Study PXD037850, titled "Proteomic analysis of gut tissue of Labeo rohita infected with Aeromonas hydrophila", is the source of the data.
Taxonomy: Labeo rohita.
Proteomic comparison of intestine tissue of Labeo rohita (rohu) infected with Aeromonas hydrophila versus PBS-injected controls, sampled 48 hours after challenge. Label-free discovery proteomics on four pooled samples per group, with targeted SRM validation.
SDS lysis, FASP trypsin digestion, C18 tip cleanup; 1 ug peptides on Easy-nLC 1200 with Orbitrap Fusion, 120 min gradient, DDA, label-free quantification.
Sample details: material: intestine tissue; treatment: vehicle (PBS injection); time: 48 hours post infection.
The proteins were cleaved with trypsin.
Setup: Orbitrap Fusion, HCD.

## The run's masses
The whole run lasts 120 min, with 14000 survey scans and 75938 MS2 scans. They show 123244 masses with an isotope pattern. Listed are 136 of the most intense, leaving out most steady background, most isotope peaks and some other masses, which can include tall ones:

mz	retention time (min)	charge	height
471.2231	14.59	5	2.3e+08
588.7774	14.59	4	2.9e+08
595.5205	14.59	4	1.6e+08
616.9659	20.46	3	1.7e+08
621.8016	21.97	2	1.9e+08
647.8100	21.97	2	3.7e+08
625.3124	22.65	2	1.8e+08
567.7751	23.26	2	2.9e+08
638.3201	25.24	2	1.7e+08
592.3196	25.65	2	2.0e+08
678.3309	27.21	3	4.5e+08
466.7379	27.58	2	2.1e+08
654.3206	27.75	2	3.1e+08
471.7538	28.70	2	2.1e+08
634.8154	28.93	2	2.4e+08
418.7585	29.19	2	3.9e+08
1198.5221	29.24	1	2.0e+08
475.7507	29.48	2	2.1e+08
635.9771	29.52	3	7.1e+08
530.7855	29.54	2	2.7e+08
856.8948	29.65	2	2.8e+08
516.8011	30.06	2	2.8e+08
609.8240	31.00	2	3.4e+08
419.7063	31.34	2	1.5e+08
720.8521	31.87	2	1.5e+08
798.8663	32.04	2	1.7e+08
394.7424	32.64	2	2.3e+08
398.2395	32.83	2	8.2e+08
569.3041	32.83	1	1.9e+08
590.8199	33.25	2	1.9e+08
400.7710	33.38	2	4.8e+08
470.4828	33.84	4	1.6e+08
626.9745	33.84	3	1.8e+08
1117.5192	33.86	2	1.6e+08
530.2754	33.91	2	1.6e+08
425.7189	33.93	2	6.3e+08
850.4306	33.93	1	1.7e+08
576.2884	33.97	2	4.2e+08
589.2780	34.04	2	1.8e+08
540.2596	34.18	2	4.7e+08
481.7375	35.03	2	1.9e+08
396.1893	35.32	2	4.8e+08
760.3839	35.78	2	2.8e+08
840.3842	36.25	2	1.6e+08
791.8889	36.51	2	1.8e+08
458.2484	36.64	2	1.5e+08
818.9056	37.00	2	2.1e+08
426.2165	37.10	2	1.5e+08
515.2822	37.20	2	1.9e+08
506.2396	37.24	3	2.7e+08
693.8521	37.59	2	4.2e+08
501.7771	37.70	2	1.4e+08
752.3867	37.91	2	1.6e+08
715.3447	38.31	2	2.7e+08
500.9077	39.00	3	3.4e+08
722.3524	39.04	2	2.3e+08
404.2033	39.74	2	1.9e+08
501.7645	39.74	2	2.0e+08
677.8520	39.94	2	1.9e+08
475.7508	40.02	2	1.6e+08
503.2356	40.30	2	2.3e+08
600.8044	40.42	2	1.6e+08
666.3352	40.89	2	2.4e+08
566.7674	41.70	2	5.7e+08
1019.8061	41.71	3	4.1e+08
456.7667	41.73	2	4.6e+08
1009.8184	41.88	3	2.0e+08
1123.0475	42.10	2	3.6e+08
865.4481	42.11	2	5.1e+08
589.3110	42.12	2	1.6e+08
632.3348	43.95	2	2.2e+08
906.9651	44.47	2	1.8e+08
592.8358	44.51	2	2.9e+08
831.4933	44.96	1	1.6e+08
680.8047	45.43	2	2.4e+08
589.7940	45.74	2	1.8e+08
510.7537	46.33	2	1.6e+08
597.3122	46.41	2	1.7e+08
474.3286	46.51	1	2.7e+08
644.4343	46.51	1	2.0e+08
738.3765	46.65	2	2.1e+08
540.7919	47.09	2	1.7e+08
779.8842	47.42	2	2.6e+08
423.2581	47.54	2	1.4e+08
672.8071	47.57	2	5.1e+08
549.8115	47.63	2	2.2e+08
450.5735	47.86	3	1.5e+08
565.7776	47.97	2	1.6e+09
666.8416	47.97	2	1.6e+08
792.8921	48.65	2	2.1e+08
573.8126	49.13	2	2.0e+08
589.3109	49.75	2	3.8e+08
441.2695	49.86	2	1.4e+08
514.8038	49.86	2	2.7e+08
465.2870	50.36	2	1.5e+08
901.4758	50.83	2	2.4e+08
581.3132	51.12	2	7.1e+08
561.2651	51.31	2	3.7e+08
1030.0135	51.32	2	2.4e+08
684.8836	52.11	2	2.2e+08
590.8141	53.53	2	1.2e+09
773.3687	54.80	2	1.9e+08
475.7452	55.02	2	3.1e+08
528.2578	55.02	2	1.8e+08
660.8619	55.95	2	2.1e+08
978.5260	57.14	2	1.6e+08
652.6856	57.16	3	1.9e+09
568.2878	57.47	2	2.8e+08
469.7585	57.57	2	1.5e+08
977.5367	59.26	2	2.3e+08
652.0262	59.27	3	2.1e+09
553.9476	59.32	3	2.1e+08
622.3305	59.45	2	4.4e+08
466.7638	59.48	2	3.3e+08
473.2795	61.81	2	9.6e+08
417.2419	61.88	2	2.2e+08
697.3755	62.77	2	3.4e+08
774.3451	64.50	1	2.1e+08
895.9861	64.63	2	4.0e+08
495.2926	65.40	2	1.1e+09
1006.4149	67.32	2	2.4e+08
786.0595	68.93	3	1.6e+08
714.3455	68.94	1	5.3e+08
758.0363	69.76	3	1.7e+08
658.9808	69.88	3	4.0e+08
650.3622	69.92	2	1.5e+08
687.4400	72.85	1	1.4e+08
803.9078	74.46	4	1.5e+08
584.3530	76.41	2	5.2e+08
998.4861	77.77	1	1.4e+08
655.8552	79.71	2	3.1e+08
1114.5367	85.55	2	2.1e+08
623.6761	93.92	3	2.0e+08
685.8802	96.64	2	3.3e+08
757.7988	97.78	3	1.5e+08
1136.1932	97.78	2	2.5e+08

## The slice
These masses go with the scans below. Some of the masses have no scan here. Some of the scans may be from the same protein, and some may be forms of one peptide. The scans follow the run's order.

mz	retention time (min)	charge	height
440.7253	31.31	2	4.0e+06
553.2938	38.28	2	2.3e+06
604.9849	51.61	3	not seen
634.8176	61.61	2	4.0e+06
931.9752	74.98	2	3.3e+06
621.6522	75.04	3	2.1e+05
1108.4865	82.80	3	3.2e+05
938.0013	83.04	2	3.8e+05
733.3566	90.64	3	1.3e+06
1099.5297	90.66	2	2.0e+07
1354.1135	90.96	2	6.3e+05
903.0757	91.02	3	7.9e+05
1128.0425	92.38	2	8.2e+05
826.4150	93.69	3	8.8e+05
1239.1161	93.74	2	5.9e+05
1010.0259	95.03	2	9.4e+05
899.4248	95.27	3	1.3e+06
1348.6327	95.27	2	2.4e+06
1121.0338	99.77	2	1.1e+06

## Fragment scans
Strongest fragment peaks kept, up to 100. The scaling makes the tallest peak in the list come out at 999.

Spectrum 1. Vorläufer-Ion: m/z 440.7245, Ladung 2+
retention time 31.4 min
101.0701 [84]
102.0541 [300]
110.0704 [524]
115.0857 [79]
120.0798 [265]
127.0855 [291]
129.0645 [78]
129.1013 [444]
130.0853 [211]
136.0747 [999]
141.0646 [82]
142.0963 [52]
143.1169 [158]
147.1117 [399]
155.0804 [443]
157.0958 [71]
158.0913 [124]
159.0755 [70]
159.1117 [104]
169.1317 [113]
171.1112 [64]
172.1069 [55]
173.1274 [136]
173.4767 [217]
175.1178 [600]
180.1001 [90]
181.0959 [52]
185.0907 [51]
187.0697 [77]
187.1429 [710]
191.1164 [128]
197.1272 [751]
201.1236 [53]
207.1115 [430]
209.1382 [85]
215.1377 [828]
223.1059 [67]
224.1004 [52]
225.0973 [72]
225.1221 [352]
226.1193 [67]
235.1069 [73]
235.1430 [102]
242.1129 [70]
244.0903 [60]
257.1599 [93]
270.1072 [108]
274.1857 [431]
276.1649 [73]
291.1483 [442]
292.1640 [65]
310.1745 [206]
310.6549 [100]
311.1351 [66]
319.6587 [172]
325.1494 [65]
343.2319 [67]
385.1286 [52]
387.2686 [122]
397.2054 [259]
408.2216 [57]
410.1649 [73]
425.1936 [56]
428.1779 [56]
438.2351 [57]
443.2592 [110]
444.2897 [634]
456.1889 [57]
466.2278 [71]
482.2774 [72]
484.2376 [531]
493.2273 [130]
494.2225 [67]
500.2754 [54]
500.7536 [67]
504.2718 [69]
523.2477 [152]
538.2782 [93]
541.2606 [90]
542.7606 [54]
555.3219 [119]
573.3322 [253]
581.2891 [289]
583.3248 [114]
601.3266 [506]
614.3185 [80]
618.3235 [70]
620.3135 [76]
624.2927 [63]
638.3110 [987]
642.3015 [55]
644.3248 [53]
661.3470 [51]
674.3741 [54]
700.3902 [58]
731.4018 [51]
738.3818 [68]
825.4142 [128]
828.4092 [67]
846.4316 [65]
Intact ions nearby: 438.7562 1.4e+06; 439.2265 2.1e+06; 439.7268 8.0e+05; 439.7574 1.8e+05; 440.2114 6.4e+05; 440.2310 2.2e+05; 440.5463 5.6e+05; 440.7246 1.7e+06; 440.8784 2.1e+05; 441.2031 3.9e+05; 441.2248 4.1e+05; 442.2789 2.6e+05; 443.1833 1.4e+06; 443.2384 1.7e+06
Candidates, best first:
* ELGPSSYK, probability 99%
Explained peaks: 102.0541 a1 | 129.1013 y1-H2O | 130.0853 y1-NH3 | 136.0747 immonium Y | 147.1117 y1 | 215.1377 a2 | 224.1004 internal-GPS-H2O | 225.1221 b2-H2O | 242.1129 internal-GPS | 291.1483 y5++ | 292.1640 y2-H2O | 310.1745 y2 | 310.6549 y6-H2O++ | 319.6587 y6++ | 397.2054 b4 | 466.2278 b5-H2O | 484.2376 b5 | 581.2891 y5 | 638.3110 y6

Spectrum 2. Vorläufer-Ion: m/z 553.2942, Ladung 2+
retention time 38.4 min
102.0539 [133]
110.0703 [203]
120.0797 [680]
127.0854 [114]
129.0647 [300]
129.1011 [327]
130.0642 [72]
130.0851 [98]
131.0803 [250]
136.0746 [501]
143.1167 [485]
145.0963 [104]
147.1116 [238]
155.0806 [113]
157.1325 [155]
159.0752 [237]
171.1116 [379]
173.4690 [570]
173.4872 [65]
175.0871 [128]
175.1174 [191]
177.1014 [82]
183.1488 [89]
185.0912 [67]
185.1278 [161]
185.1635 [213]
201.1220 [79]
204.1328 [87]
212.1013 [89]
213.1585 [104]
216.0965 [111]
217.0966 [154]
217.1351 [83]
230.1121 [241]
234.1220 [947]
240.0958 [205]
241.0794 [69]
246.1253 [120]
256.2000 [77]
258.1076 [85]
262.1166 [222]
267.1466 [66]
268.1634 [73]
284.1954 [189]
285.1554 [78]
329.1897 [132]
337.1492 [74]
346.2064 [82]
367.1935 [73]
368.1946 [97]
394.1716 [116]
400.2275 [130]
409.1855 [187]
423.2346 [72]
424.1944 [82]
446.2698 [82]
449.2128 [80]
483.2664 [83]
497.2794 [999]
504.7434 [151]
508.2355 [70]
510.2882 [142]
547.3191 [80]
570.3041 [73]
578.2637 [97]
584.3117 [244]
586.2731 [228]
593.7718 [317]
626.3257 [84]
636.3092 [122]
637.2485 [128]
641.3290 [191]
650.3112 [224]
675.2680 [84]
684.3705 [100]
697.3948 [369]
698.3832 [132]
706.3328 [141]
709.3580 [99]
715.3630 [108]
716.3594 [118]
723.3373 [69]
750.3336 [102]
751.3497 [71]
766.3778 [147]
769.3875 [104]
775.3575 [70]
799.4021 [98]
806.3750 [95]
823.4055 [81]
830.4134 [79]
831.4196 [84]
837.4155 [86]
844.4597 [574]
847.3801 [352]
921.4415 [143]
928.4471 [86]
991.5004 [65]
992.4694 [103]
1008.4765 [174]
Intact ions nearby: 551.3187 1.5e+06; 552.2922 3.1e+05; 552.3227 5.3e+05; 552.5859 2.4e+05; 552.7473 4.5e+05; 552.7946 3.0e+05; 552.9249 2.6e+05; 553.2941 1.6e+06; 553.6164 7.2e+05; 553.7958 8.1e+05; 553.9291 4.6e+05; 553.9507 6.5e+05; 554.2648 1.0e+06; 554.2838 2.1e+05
Candidates, best first:
* NFFLTHAQK, probability 99%
Explained peaks: 110.0703 immonium H | 120.0797 immonium F | 129.1011 y1-H2O | 130.0851 y1-NH3 | 147.1116 y1 | 234.1220 a2 | 262.1166 b2 | 346.2064 y3 | 409.1855 b3 | 423.2346 internal-LTHA | 483.2664 y4 | 584.3117 y5 | 697.3948 y6 | 831.4196 b7 | 844.4597 y7

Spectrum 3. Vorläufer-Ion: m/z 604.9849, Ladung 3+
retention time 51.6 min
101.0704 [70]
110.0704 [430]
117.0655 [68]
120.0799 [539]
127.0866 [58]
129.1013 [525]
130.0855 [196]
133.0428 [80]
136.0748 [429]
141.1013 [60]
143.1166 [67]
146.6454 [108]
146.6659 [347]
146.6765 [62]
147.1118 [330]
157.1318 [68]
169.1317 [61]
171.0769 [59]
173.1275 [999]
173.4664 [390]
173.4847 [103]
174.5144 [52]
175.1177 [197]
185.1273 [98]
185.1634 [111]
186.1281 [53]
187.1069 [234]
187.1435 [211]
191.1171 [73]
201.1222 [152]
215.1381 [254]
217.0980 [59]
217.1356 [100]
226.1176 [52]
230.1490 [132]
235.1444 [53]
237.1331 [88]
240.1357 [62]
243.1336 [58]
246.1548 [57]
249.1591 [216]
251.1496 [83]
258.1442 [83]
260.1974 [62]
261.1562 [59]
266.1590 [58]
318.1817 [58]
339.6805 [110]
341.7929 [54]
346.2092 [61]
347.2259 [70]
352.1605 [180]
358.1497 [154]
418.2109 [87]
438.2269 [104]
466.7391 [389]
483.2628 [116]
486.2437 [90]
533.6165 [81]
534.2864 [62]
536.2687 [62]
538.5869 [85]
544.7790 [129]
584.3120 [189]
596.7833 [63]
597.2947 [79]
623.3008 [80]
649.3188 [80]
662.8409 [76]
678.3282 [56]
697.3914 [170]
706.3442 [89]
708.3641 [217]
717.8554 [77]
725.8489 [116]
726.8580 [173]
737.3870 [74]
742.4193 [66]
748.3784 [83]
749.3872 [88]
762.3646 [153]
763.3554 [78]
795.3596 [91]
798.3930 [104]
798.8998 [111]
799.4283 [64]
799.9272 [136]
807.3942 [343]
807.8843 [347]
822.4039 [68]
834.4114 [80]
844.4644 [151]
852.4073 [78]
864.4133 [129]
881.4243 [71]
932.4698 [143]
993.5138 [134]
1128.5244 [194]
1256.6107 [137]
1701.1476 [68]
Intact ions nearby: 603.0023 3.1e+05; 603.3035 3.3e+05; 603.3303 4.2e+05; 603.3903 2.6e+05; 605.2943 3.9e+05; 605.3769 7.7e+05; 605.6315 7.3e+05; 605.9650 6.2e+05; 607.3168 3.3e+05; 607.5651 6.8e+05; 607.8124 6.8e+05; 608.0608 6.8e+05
Against scan 2, the neutral mass is about 707.36 Da heavier. The peaks in common include that scan's y1, y3, y4, y5, y6 and y7.
Candidates, best first:
* DVHLDKNFFLTHAQK, probability 99%
Explained peaks: 101.0704 immonium Q | 110.0704 immonium H | 120.0799 immonium F | 129.1013 y1-H2O | 130.0855 y1-NH3 | 147.1118 y1 | 187.1069 a2 | 258.1442 y2-NH3 | 346.2092 y3 | 352.1605 b3 | 483.2628 y4 | 533.6165 y13+++ | 544.7790 y9-NH3++ | 584.3120 y5 | 697.3914 y6 | 708.3641 b6 | 725.8489 b12-NH3++ | 799.9272 y13++ | 822.4039 b7 | 844.4644 y7

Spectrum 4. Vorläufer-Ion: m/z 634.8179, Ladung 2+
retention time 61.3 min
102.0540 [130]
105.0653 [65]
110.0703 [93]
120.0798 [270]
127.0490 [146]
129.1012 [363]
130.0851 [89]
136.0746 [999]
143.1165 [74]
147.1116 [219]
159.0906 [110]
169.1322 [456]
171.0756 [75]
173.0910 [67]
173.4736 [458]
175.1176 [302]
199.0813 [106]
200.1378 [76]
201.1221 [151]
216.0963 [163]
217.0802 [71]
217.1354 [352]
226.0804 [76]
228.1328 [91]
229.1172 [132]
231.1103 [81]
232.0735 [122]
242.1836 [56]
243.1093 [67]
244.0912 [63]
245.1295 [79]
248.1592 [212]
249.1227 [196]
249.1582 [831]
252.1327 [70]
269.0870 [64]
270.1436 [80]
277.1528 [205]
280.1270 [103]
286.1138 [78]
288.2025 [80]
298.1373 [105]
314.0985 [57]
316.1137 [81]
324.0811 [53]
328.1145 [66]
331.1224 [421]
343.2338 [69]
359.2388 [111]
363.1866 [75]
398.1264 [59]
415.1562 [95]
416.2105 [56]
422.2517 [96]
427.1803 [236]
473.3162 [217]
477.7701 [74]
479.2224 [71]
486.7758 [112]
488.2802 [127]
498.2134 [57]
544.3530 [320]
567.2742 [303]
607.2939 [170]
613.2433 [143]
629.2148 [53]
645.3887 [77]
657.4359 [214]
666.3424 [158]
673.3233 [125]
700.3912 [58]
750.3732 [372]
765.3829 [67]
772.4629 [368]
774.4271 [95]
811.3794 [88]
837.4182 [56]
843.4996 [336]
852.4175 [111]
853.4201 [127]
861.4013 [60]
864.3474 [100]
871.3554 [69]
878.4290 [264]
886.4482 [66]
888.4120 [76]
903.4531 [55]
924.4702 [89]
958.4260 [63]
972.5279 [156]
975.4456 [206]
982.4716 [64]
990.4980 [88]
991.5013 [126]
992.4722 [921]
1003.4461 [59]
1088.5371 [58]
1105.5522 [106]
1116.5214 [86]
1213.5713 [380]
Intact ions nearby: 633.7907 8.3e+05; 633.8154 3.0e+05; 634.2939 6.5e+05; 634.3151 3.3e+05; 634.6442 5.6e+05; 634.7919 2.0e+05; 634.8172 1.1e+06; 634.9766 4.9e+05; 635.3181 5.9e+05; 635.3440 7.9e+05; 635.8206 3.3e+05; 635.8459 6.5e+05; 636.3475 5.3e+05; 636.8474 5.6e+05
Candidates, best first:
* YLNQDFEALR, probability 99%
Explained peaks: 102.0540 immonium E | 120.0798 immonium F | 136.0746 immonium Y | 175.1176 y1 | 249.1582 a2 | 277.1528 b2 | 288.2025 y2 | 359.2388 y3 | 488.2802 y4 | 750.3732 y6 | 861.4013 y7-NH3 | 878.4290 y7 | 975.4456 y8-NH3 | 992.4722 y8 | 1088.5371 y9-NH3 | 1105.5522 y9

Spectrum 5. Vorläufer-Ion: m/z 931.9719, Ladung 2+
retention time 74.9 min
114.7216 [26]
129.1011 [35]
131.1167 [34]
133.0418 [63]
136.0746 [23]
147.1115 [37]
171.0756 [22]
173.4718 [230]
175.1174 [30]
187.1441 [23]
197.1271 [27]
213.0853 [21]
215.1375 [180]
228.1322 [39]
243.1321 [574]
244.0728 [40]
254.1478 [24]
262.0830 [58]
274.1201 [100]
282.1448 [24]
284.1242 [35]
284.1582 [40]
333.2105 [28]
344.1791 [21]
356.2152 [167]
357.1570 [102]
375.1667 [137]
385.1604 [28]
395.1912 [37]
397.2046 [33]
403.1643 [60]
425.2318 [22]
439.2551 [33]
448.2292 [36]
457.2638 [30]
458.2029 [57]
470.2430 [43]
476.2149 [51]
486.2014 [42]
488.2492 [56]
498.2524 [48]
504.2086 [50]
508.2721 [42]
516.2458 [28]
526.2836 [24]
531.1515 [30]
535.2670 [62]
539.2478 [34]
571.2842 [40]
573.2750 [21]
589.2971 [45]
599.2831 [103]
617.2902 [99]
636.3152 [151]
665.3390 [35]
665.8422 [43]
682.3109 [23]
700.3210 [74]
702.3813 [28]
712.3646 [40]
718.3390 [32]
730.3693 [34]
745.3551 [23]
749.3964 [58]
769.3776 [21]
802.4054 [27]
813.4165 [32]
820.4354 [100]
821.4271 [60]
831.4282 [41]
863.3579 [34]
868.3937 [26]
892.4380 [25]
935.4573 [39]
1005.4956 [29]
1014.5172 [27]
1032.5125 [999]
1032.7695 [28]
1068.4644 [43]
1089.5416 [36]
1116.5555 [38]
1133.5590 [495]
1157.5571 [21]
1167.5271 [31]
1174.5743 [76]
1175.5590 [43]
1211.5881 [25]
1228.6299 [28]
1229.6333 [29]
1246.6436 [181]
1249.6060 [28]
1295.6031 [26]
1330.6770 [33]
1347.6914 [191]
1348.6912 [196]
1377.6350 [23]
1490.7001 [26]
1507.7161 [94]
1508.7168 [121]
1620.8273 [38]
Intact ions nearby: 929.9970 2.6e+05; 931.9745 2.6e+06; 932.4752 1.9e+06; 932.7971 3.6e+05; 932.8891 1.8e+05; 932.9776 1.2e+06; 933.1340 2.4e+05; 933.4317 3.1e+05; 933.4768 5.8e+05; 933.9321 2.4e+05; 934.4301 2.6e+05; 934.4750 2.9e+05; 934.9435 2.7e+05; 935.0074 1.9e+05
Candidates, best first:
* IEIC[+57.0215]TLTPDAITSDSVK, probability 99%
Explained peaks: 129.1011 y1-H2O | 133.0418 immonium C(cam) | 147.1115 y1 | 213.0853 internal-PD | 215.1375 a2 | 243.1321 b2 | 244.0728 internal-C[+57.0215]T-H2O | 262.0830 internal-C[+57.0215]T | 274.1201 internal-IC[+57.0215] | 284.1242 internal-PDA | 333.2105 y3 | 356.2152 b3 | 357.1570 internal-IC[+57.0215]T-H2O | 375.1667 internal-IC[+57.0215]T | 397.2046 internal-PDAI | 403.1643 internal-EIC[+57.0215] | 476.2149 internal-C[+57.0215]TLT | 488.2492 a4 | 498.2524 internal-PDAIT | 504.2086 internal-EIC[+57.0215]T | 516.2458 b4 | 535.2670 y5 | 589.2971 a5 | 599.2831 b5-H2O | 617.2902 b5 | 636.3152 y6 | 665.3390 y13-H2O++ | 665.8422 y13-NH3++ | 702.3813 a6 | 712.3646 b6-H2O | 730.3693 b6 | 745.3551 y14-H2O++ | 749.3964 y7 | 813.4165 b7-H2O | 820.4354 y8 | 831.4282 b7 | 935.4573 y9 | 1032.5125 y10 | 1133.5590 y11 | 1228.6299 y12-H2O | 1229.6333 y12-H2O iso1 | 1246.6436 y12 | 1347.6914 y13 | 1348.6912 y13 iso1 | 1490.7001 y14-NH3 | 1507.7161 y14 | 1508.7168 y14 iso1

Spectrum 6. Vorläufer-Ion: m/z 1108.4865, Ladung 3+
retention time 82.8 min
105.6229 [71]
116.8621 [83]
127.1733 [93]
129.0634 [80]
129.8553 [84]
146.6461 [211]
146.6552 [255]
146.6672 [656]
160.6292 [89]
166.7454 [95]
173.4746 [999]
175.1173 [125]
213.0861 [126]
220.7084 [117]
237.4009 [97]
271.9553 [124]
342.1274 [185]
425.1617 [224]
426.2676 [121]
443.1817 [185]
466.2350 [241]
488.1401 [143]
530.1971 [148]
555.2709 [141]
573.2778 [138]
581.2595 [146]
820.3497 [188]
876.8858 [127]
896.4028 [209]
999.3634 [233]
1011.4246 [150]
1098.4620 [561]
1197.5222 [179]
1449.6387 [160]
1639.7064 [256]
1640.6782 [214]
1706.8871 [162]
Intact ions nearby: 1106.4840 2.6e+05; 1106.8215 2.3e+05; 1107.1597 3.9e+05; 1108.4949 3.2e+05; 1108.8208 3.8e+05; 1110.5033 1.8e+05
Candidates, best first:
* QTETLPC[+57.0215]DDPVDAELPDETVSDSEVDSGFR, probability 90%
Explained peaks: 175.1173 y1 | 213.0861 b2-NH3 | 342.1274 b3-NH3 | 466.2350 y4 | 488.1401 internal-PC[+57.0215]DD | 555.2709 b5-H2O | 573.2778 b5 | 581.2595 y5 | 820.3497 y15++ | 876.8858 y16++ | 896.4028 y8 | 1011.4246 y9 | 1098.4620 y10 | 1197.5222 y11 | 1639.7064 y15

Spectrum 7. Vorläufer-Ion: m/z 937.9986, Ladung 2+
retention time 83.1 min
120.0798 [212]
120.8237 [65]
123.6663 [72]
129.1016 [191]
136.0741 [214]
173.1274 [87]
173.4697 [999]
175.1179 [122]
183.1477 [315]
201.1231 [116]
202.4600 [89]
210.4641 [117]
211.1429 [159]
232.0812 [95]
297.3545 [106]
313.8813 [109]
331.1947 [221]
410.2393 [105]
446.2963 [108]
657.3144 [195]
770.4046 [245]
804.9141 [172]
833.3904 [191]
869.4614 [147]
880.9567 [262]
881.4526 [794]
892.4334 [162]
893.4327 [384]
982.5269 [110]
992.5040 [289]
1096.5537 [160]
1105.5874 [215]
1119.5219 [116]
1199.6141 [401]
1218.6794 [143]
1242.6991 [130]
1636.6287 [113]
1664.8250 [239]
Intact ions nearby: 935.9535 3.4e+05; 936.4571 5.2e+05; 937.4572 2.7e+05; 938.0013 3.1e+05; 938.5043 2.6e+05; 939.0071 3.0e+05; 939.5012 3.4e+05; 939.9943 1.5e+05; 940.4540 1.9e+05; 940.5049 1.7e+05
Candidates, best first:
* LPPGEYLIVPSTFEANK, probability 90%
Explained peaks: 120.0798 immonium F | 129.1016 y1-H2O | 136.0741 immonium Y | 183.1477 a2 | 211.1429 b2 | 657.3144 b6 | 770.4046 b7 | 881.4526 y16++ | 893.4327 y8 | 992.5040 y9 | 1105.5874 y10 | 1218.6794 y11 | 1664.8250 y15

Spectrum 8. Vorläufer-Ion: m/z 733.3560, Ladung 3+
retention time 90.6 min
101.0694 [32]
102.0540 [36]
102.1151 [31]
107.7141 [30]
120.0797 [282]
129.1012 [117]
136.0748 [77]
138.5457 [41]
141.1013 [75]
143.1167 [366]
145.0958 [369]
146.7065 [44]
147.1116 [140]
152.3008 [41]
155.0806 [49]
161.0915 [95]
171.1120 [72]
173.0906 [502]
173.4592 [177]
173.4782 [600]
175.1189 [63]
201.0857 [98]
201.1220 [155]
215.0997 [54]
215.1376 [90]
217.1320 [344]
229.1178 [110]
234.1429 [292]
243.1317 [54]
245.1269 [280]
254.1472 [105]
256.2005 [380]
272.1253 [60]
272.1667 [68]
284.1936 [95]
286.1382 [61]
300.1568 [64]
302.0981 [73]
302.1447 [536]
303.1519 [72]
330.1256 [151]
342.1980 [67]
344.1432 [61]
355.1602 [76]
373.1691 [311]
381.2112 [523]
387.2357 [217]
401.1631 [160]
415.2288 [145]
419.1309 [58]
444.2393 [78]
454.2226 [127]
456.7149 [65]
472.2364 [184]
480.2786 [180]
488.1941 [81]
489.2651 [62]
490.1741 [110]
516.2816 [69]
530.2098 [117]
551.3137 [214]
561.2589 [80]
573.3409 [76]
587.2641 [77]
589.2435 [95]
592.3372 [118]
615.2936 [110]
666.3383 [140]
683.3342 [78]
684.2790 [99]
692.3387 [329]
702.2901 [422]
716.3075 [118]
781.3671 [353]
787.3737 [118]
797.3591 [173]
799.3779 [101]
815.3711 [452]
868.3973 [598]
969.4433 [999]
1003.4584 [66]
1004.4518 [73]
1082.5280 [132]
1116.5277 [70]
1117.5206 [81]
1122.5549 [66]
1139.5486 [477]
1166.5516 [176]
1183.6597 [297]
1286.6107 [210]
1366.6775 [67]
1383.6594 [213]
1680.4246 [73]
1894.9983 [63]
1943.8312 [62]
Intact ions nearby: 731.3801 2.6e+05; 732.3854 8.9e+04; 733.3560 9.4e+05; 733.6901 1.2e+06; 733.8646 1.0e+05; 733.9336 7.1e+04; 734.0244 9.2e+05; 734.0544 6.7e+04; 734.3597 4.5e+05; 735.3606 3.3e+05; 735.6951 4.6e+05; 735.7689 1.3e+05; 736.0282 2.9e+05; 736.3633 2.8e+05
Candidates, best first:
* TAEAVDDIPFGITSDDAVFSK, probability 99%
Explained peaks: 102.0540 immonium E | 120.0797 immonium F | 129.1012 y1-H2O | 143.1167 internal-AV-CO | 145.0958 a2 | 147.1116 y1 | 155.0806 b2-H2O | 171.1120 internal-AV | 173.0906 b2 | 201.0857 internal-AE | 201.1220 internal-DI-CO | 215.0997 internal-VD | 215.1376 internal-IT | 217.1320 internal-PF-CO | 229.1178 internal-DI | 234.1429 y2 | 245.1269 internal-PF | 286.1382 internal-AVD | 302.0981 internal-DDA | 302.1447 internal-PFG | 330.1256 internal-VDD | 344.1432 internal-DDI | 355.1602 b4-H2O | 373.1691 b4 | 381.2112 y3 | 401.1631 internal-AVDD | 415.2288 internal-IPFG | 444.2393 a5 | 454.2226 b5-H2O | 472.2364 b5 | 480.2786 y4 | 551.3137 y5 | 587.2641 b6 | 666.3383 y6 | 683.3342 y13-H2O++ | 684.2790 b7-H2O | 692.3387 y13++ | 702.2901 b7 | 781.3671 y7 | 787.3737 a8 | 797.3591 b8-H2O | 815.3711 b8 | 868.3973 y8 | 969.4433 y9 | 1082.5280 y10 | 1139.5486 y11 | 1286.6107 y12 | 1383.6594 y13

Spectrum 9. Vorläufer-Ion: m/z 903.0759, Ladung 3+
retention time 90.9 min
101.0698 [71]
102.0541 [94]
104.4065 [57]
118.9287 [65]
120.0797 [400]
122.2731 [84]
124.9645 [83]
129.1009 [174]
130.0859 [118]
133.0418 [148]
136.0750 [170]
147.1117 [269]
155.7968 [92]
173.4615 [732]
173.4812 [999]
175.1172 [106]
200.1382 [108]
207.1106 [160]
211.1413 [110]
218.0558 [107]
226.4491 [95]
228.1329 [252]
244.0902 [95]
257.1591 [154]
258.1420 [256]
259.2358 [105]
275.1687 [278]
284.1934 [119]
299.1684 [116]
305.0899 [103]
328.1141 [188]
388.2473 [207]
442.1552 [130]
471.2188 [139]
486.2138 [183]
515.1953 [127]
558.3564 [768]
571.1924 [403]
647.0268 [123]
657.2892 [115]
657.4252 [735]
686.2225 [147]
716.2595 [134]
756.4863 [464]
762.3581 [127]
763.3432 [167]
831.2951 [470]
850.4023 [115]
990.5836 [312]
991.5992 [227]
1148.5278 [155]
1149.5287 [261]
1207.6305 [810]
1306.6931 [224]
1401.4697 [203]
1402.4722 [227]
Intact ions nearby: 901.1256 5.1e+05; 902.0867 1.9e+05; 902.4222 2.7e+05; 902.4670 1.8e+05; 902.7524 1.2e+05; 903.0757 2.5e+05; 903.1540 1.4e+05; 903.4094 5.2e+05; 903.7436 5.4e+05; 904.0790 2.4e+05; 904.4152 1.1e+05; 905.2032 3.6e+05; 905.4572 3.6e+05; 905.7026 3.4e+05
Candidates, best first:
* LNEEDDDPDDNEVGC[+57.0215]SFVVGLIQK, probability 99%
Explained peaks: 101.0698 immonium Q | 102.0541 immonium E | 120.0797 immonium F | 129.1009 y1-H2O | 130.0859 y1-NH3 | 133.0418 immonium C(cam) | 147.1117 y1 | 200.1382 a2 | 218.0558 internal-GC[+57.0215] | 228.1329 b2 | 244.0902 internal-NE | 257.1591 y2-H2O | 258.1420 y2-NH3 | 275.1687 y2 | 284.1934 internal-GLI | 305.0899 internal-GC[+57.0215]S | 388.2473 y3 | 442.1552 internal-PDDN | 486.2138 b4 | 558.3564 y5 | 571.1924 internal-PDDNE | 657.4252 y6 | 716.2595 b6 | 756.4863 y7 | 831.2951 b7 | 990.5836 y9 | 1207.6305 y11 | 1306.6931 y12 | 1401.4697 b12 | 1402.4722 b12 iso1

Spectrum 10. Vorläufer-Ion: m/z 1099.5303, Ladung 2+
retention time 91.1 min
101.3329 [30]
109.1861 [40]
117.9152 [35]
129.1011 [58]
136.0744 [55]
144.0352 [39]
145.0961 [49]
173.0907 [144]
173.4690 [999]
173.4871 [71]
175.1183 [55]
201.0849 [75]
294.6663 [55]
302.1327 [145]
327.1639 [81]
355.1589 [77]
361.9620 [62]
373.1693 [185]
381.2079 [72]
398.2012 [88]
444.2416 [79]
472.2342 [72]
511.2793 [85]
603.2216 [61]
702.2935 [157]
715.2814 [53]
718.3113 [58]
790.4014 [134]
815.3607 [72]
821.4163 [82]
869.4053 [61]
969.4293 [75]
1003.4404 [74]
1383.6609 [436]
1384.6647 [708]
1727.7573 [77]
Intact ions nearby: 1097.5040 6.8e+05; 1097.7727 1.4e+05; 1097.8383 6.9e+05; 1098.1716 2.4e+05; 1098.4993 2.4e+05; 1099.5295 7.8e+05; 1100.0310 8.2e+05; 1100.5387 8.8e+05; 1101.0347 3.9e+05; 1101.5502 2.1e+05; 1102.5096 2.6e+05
The same neutral mass as scan 8, at another charge and at about the same time. Recurring here: scan 8's b2, b4, b5, b7, b8, y3, y9 and y13.
Candidates, best first:
* TAEAVDDIPFGITSDDAVFSK, probability 90%
Explained peaks: 129.1011 y1-H2O | 145.0961 a2 | 173.0907 b2 | 302.1327 b3 | 355.1589 b4-H2O | 373.1693 b4 | 381.2079 y3 | 444.2416 a5 | 472.2342 b5 | 702.2935 b7 | 815.3607 b8 | 969.4293 y9 | 1383.6609 y13 | 1384.6647 y13 iso1

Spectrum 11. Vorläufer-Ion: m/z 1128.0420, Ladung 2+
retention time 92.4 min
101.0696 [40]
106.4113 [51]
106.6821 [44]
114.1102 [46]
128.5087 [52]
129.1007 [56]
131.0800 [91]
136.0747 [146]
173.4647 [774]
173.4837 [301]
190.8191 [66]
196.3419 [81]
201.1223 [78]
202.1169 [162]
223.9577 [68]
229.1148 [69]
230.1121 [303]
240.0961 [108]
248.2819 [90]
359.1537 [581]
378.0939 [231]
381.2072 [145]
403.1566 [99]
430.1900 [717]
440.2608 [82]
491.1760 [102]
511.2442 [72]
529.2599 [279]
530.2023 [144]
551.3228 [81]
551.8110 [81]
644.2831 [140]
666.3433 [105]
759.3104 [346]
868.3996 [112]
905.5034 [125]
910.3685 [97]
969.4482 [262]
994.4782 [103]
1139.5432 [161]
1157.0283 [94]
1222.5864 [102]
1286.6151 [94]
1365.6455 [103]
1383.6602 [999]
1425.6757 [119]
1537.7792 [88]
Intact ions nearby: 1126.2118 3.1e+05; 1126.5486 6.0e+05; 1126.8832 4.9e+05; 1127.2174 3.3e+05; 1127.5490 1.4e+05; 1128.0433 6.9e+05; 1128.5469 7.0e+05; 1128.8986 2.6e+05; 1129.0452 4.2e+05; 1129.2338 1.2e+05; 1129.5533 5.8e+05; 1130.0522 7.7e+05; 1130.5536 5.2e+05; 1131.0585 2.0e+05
Compared with scan 8, this peptide measures about 57.02 Da heavier. Recurring here: that scan's y3, y5, y6, y8, y11 and y13. Moved by the same mass: that scan's b2 to 230.1121, b4 to 430.1900, b5 to 529.2599, b6 to 644.2831, b7 to 759.3104.
Candidates, best first:
* [+57.0215]-TAEAVDDIPFGITSDDAVFSK, probability 75%
Explained peaks: 129.1007 y1-H2O | 131.0800 a1 | 201.1223 internal-DI-CO | 202.1169 a2 | 229.1148 internal-DI | 230.1121 b2 | 359.1537 b3 | 381.2072 y3 | 430.1900 b4 | 511.2442 b5-H2O | 529.2599 b5 | 551.3228 y5 | 644.2831 b6 | 666.3433 y6 | 759.3104 b7 | 868.3996 y8 | 969.4482 b9 | 1139.5432 y11 | 1286.6151 b12 | 1365.6455 y13-H2O | 1383.6602 y13

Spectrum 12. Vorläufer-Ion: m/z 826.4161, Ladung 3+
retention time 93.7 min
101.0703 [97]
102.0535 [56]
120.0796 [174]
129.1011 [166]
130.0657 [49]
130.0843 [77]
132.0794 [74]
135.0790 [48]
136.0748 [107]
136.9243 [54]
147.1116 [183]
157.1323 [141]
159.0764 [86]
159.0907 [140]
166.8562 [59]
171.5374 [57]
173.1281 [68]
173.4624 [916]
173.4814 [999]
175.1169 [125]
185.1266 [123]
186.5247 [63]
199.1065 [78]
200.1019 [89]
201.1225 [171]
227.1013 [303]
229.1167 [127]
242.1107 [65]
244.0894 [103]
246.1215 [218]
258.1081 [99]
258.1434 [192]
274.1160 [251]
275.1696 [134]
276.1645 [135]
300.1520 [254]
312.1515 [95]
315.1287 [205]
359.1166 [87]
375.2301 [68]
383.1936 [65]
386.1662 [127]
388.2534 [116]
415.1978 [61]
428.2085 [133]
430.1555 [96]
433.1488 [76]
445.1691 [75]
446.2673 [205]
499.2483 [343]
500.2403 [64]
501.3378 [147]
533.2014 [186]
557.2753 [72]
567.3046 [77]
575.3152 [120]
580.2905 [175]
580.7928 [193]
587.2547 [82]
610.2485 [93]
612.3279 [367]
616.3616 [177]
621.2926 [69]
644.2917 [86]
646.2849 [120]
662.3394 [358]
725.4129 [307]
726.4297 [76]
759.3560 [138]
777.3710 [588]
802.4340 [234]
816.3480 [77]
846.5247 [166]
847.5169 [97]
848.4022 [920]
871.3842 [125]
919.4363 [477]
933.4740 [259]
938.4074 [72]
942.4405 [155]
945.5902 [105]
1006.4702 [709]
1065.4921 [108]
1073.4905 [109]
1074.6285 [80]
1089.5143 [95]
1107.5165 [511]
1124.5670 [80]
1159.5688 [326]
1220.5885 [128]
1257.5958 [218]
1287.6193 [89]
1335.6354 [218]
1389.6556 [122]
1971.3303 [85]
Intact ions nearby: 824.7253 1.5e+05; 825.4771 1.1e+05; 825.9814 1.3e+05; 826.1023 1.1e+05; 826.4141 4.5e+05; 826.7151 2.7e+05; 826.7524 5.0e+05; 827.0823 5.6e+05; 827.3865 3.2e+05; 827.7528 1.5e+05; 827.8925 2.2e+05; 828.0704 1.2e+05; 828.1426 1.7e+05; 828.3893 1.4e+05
Candidates, best first:
* ALDAGALLGC[+57.0215]SIDITSAADSEAVTR, probability 90%
Explained peaks: 102.0535 immonium E | 157.1323 a2 | 159.0764 internal-SA | 173.1281 internal-SI-CO | 175.1169 y1 | 185.1266 b2 | 200.1019 internal-AGA | 201.1225 internal-SI | 229.1167 internal-LD | 244.0894 internal-DAG | 258.1081 internal-AAD | 276.1645 y2 | 300.1520 b3 | 315.1287 internal-DAGA | 375.2301 y3 | 428.2085 b5 | 446.2673 y4 | 499.2483 b6 | 575.3152 y5 | 612.3279 b7 | 662.3394 y6 | 725.4129 b8 | 759.3560 y7-H2O | 777.3710 y7 | 848.4022 y8 | 919.4363 y9 | 1006.4702 y10 | 1089.5143 y11-H2O | 1107.5165 y11 | 1124.5670 b12-H2O | 1220.5885 y12 | 1257.5958 b13 | 1335.6354 y13
Further peaks fit a co-eluting peptide: SWTGQESLAQDDPEMWDLLQK (3+, m/z 826.38): 147.1116 y1 | 274.1160 b2 | 275.1696 y2 | 388.2534 y3 | 501.3378 y4 | 616.3616 y5 | 802.4340 y6 | 933.4740 y7 | 1159.5688 y9

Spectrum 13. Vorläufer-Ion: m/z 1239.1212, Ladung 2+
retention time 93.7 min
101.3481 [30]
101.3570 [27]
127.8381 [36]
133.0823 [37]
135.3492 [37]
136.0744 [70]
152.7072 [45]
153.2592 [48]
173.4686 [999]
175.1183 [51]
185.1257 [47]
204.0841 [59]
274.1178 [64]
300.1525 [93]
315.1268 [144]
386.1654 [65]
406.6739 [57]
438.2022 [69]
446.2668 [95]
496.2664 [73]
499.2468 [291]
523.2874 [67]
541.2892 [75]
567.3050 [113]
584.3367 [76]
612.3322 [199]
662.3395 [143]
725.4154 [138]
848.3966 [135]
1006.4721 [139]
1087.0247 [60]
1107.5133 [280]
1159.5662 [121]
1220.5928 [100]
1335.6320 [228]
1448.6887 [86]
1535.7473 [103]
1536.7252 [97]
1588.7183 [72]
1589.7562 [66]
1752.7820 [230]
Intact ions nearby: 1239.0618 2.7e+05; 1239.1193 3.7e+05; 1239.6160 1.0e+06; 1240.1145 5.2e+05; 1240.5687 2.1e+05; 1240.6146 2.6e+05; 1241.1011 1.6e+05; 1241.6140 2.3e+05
The same neutral mass as scan 12, in a different charge state and at about the same time. Recurring here: scan 12's y1, y4, y6, y8, y10, y11, y12 and y13.
Candidates, best first:
* ALDAGALLGC[+57.0215]SIDITSAADSEAVTR, probability 90%
Explained peaks: 175.1183 y1 | 185.1257 b2 | 300.1525 b3 | 315.1268 internal-DAGA | 446.2668 y4 | 499.2468 b6 | 584.3367 a7 | 612.3322 b7 | 662.3395 y6 | 725.4154 b8 | 848.3966 y8 | 1006.4721 y10 | 1107.5133 y11 | 1220.5928 y12 | 1335.6320 y13 | 1448.6887 y14 | 1535.7473 y15 | 1752.7820 y17

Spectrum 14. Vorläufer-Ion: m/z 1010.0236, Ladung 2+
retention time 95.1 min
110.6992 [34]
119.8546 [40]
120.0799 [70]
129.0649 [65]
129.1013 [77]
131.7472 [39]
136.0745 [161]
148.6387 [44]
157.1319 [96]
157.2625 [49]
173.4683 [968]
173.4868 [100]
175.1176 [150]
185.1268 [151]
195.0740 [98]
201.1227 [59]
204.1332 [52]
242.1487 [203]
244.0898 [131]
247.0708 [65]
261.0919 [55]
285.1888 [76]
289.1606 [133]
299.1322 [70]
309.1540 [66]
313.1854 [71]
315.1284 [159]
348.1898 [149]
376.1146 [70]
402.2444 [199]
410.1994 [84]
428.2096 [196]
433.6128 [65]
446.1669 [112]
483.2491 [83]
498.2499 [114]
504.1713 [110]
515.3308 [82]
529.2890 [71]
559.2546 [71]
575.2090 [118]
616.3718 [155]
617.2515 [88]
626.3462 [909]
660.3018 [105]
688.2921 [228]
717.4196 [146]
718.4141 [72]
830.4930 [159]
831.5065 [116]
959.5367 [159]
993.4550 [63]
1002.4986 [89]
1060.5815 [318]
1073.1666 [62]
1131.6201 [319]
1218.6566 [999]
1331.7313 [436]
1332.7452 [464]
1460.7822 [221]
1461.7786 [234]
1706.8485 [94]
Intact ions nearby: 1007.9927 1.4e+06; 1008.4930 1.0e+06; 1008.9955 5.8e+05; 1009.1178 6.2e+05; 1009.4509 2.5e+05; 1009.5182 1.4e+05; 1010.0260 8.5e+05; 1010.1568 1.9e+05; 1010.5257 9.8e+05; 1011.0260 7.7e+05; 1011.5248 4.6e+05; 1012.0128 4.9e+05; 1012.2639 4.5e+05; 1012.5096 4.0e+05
Candidates, best first:
* LAGADMEISATELTTILNR, probability 99%
Explained peaks: 129.0649 internal-AG | 157.1319 a2 | 175.1176 y1 | 185.1268 b2 | 201.1227 internal-IS | 242.1487 b3 | 244.0898 internal-GAD | 247.0708 internal-DM | 285.1888 a4 | 289.1606 y2 | 313.1854 b4 | 315.1284 internal-AGAD | 376.1146 internal-DME | 402.2444 y3 | 410.1994 b5-H2O | 428.2096 b5 | 515.3308 y4 | 559.2546 b6 | 616.3718 y5 | 688.2921 b7 | 717.4196 y6 | 830.4930 y7 | 959.5367 y8 | 1060.5815 y9 | 1131.6201 y10 | 1218.6566 y11 | 1331.7313 y12 | 1332.7452 y12 iso1 | 1460.7822 y13 | 1461.7786 y13 iso1 | 1706.8485 y15

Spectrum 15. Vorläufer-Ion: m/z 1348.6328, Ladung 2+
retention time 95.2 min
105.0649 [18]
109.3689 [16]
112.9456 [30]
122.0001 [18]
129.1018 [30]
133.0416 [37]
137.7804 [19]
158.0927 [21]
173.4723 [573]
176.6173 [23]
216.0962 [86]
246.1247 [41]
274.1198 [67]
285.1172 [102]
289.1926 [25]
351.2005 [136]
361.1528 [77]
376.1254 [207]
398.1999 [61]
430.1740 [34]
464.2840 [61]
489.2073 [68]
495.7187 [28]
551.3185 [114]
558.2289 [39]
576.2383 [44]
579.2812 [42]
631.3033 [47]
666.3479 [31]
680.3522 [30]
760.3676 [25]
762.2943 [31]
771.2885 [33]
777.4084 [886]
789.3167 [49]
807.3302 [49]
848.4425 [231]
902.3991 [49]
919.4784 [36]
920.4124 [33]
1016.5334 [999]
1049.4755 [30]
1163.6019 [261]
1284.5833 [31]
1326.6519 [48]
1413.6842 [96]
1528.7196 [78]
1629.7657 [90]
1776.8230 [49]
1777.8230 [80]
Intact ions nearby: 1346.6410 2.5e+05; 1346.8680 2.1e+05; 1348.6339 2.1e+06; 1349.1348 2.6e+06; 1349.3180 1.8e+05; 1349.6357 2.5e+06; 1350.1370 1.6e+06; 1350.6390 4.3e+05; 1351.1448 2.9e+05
Candidates, best first:
* SQC[+57.0215]LSSGSLFTDSYFPAAPESLGFK, probability 99%
Explained peaks: 129.1018 y1-H2O | 133.0416 immonium C(cam) | 216.0962 b2 | 246.1247 internal-C[+57.0215]L-CO | 274.1198 internal-C[+57.0215]L | 351.2005 y3 | 361.1528 internal-C[+57.0215]LS | 376.1254 b3 | 464.2840 y4 | 489.2073 b4 | 551.3185 y5 | 558.2289 b5-H2O | 576.2383 b5 | 631.3033 internal-PESLGF | 680.3522 y6 | 777.4084 y7 | 789.3167 b8-H2O | 807.3302 b8 | 848.4425 y8 | 902.3991 b9-H2O | 919.4784 y9 | 920.4124 b9 | 1016.5334 y10 | 1049.4755 b10-H2O | 1163.6019 y11 | 1326.6519 y12 | 1413.6842 y13 | 1528.7196 y14 | 1629.7657 y15 | 1776.8230 y16 | 1777.8230 y16 iso1

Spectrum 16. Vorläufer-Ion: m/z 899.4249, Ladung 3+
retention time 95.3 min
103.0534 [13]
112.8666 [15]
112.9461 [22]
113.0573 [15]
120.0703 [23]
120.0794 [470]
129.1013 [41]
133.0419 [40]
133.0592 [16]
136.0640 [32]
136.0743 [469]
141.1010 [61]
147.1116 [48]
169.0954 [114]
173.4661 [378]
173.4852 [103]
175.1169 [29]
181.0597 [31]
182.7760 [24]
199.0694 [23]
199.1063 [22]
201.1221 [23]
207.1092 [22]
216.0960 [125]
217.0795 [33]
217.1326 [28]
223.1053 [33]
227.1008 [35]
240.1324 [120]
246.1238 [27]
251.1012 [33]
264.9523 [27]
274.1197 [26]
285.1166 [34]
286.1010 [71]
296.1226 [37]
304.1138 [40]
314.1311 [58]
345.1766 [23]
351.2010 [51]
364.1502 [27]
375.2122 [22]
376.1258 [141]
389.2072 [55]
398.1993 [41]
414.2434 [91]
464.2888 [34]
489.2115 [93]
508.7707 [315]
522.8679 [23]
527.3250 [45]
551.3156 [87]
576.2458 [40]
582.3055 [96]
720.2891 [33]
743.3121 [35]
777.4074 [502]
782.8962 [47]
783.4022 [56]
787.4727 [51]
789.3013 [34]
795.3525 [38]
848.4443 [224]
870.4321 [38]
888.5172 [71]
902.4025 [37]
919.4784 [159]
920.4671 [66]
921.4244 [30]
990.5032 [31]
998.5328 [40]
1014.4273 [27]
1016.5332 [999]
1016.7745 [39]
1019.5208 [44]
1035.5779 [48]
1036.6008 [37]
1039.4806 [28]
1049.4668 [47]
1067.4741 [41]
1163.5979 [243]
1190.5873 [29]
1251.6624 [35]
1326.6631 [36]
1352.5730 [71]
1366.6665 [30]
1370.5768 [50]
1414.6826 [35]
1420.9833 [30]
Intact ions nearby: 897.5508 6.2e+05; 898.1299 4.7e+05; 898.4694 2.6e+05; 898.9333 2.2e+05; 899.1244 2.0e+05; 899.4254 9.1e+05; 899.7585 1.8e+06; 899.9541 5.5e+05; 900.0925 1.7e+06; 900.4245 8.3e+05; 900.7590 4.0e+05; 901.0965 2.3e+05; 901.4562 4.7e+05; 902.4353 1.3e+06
Same neutral mass as scan 15, at another charge and at about the same time. Shared peaks include scan 15's y3, y5, y7, y8, y9, y10, y11 and y12.
Candidates, best first:
* SQC[+57.0215]LSSGSLFTDSYFPAAPESLGFK, probability 99%
Explained peaks: 120.0794 immonium F | 129.1013 y1-H2O | 133.0419 immonium C(cam) | 136.0743 immonium Y | 141.1010 internal-PA-CO | 147.1116 y1 | 169.0954 internal-PA | 199.0694 b2-NH3 | 199.1063 internal-PE-CO | 201.1221 internal-LS | 216.0960 b2 | 217.0795 internal-TD | 223.1053 internal-SY-CO | 227.1008 internal-PE | 240.1324 internal-PAA | 246.1238 internal-C[+57.0215]L-CO | 251.1012 internal-SY | 274.1197 internal-C[+57.0215]L | 286.1010 internal-TDS-H2O | 296.1226 internal-PES-H2O | 304.1138 internal-TDS | 314.1311 internal-PES | 345.1766 internal-LSSG | 351.2010 y3 | 364.1502 internal-FTD | 376.1258 b3 | 389.2072 y7++ | 489.2115 b4 | 508.7707 y10++ | 551.3156 y5 | 576.2458 b5 | 582.3055 y11++ | 720.2891 b7 | 777.4074 y7 | 848.4443 y8 | 902.4025 b9-H2O | 919.4784 y9 | 1016.5332 y10 | 1039.4806 a10 | 1049.4668 b10-H2O | 1067.4741 b10 | 1163.5979 y11 | 1326.6631 y12 | 1352.5730 b13-H2O | 1370.5768 b13

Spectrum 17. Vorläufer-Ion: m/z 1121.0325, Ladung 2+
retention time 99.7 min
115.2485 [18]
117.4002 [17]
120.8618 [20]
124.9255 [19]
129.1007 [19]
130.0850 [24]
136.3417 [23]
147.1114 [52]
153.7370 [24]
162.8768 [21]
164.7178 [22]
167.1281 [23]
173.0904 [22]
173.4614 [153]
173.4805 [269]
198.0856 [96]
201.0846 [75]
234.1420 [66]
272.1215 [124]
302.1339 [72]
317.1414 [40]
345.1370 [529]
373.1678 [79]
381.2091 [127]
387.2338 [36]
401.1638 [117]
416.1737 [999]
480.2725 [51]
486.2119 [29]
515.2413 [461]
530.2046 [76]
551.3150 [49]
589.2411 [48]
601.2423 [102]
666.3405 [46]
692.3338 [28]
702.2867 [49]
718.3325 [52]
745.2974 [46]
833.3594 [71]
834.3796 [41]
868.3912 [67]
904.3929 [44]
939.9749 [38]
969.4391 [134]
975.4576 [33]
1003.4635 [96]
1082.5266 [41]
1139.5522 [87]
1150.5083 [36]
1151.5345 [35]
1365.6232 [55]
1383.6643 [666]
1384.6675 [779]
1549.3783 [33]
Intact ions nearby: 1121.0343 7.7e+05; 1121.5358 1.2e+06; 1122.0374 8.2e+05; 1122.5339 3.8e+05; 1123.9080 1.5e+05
Relative to scan 8, this peptide measures about 43.00 Da heavier. Shared peaks include scan 8's y5, y6, y8, y9, y10, y11, y13 and y13++. Shifted by that mass: that scan's b4 to 416.1737, b5 to 515.2413, b7 to 745.2974.
Candidates, best first:
* [+43.0058]-TAEAVDDIPFGITSDDAVFSK, probability 90%
Explained peaks: 129.1007 y1-H2O | 130.0850 y1-NH3 | 147.1114 y1 | 173.0904 internal-AE-CO | 198.0856 b2-H2O | 201.0846 internal-AE | 234.1420 y2 | 272.1215 internal-AEA | 317.1414 a3 | 345.1370 b3 | 381.2091 y3 | 401.1638 internal-AVDD | 416.1737 b4 | 480.2725 y4 | 515.2413 b5 | 551.3150 y5 | 666.3405 y6 | 692.3338 y13++ | 745.2974 b7 | 868.3912 y8 | 969.4391 y9 | 1082.5266 y10 | 1139.5522 y11 | 1383.6643 y13 | 1384.6675 y13 iso1

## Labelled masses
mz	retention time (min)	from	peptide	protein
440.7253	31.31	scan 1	ELGPSSYK	Calpain-2 catalytic subunit-like protein (A0A498N161)
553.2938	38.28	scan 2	NFFLTHAQK	Calpain-2 catalytic subunit-like protein (A0A498N161)
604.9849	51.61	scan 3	DVHLDKNFFLTHAQK	Calpain-2 catalytic subunit-like protein (A0A498N161)
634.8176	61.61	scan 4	YLNQDFEALR	Calpain-2 catalytic subunit-like protein (A0A498N161)
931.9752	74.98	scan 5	IEIC[+57.0215]TLTPDAITSDSVK	Calpain-2 catalytic subunit-like protein (A0A498N161)
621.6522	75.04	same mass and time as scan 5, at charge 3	IEIC[+57.0215]TLTPDAITSDSVK	Calpain-2 catalytic subunit-like protein (A0A498N161)
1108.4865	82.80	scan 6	QTETLPC[+57.0215]DDPVDAELPDETVSDSEVDSGFR	Calpain-2 catalytic subunit-like protein (A0A498N161)
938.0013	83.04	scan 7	LPPGEYLIVPSTFEANK	Calpain-2 catalytic subunit-like protein (A0A498N161)
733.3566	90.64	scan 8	TAEAVDDIPFGITSDDAVFSK	protein disulfide-isomerase (A0A498M105)
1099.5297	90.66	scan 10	TAEAVDDIPFGITSDDAVFSK	protein disulfide-isomerase (A0A498M105)
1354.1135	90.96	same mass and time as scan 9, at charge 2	LNEEDDDPDDNEVGC[+57.0215]SFVVGLIQK	Calpain-2 catalytic subunit-like protein (A0A498N161)
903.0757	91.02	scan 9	LNEEDDDPDDNEVGC[+57.0215]SFVVGLIQK	Calpain-2 catalytic subunit-like protein (A0A498N161)
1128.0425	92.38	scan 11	[+57.0215]-TAEAVDDIPFGITSDDAVFSK (uncertain)	protein disulfide-isomerase (A0A498M105), if the peptide is right
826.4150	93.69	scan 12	ALDAGALLGC[+57.0215]SIDITSAADSEAVTR	Calpain-2 catalytic subunit-like protein (A0A498N161)
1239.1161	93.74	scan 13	ALDAGALLGC[+57.0215]SIDITSAADSEAVTR	Calpain-2 catalytic subunit-like protein (A0A498N161)
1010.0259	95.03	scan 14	LAGADMEISATELTTILNR	Calpain-2 catalytic subunit-like protein (A0A498N161)
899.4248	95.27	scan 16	SQC[+57.0215]LSSGSLFTDSYFPAAPESLGFK	Calpain-2 catalytic subunit-like protein (A0A498N161)
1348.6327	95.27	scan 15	SQC[+57.0215]LSSGSLFTDSYFPAAPESLGFK	Calpain-2 catalytic subunit-like protein (A0A498N161)
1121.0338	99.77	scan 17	[+43.0058]-TAEAVDDIPFGITSDDAVFSK	protein disulfide-isomerase (A0A498M105)

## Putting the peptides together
- Scans 1, 2, 3, 4, 5, 6, 7, 9, 12, 13, 14, 15 and 16: 11 peptides of Calpain-2 catalytic subunit-like protein (ROHU_023425, A0A498N161). These scans cover residues 27-69, 197-221, 302-318, 355-378, 409-423, 441-457, 470-499 and 505-523 of its 580 residues.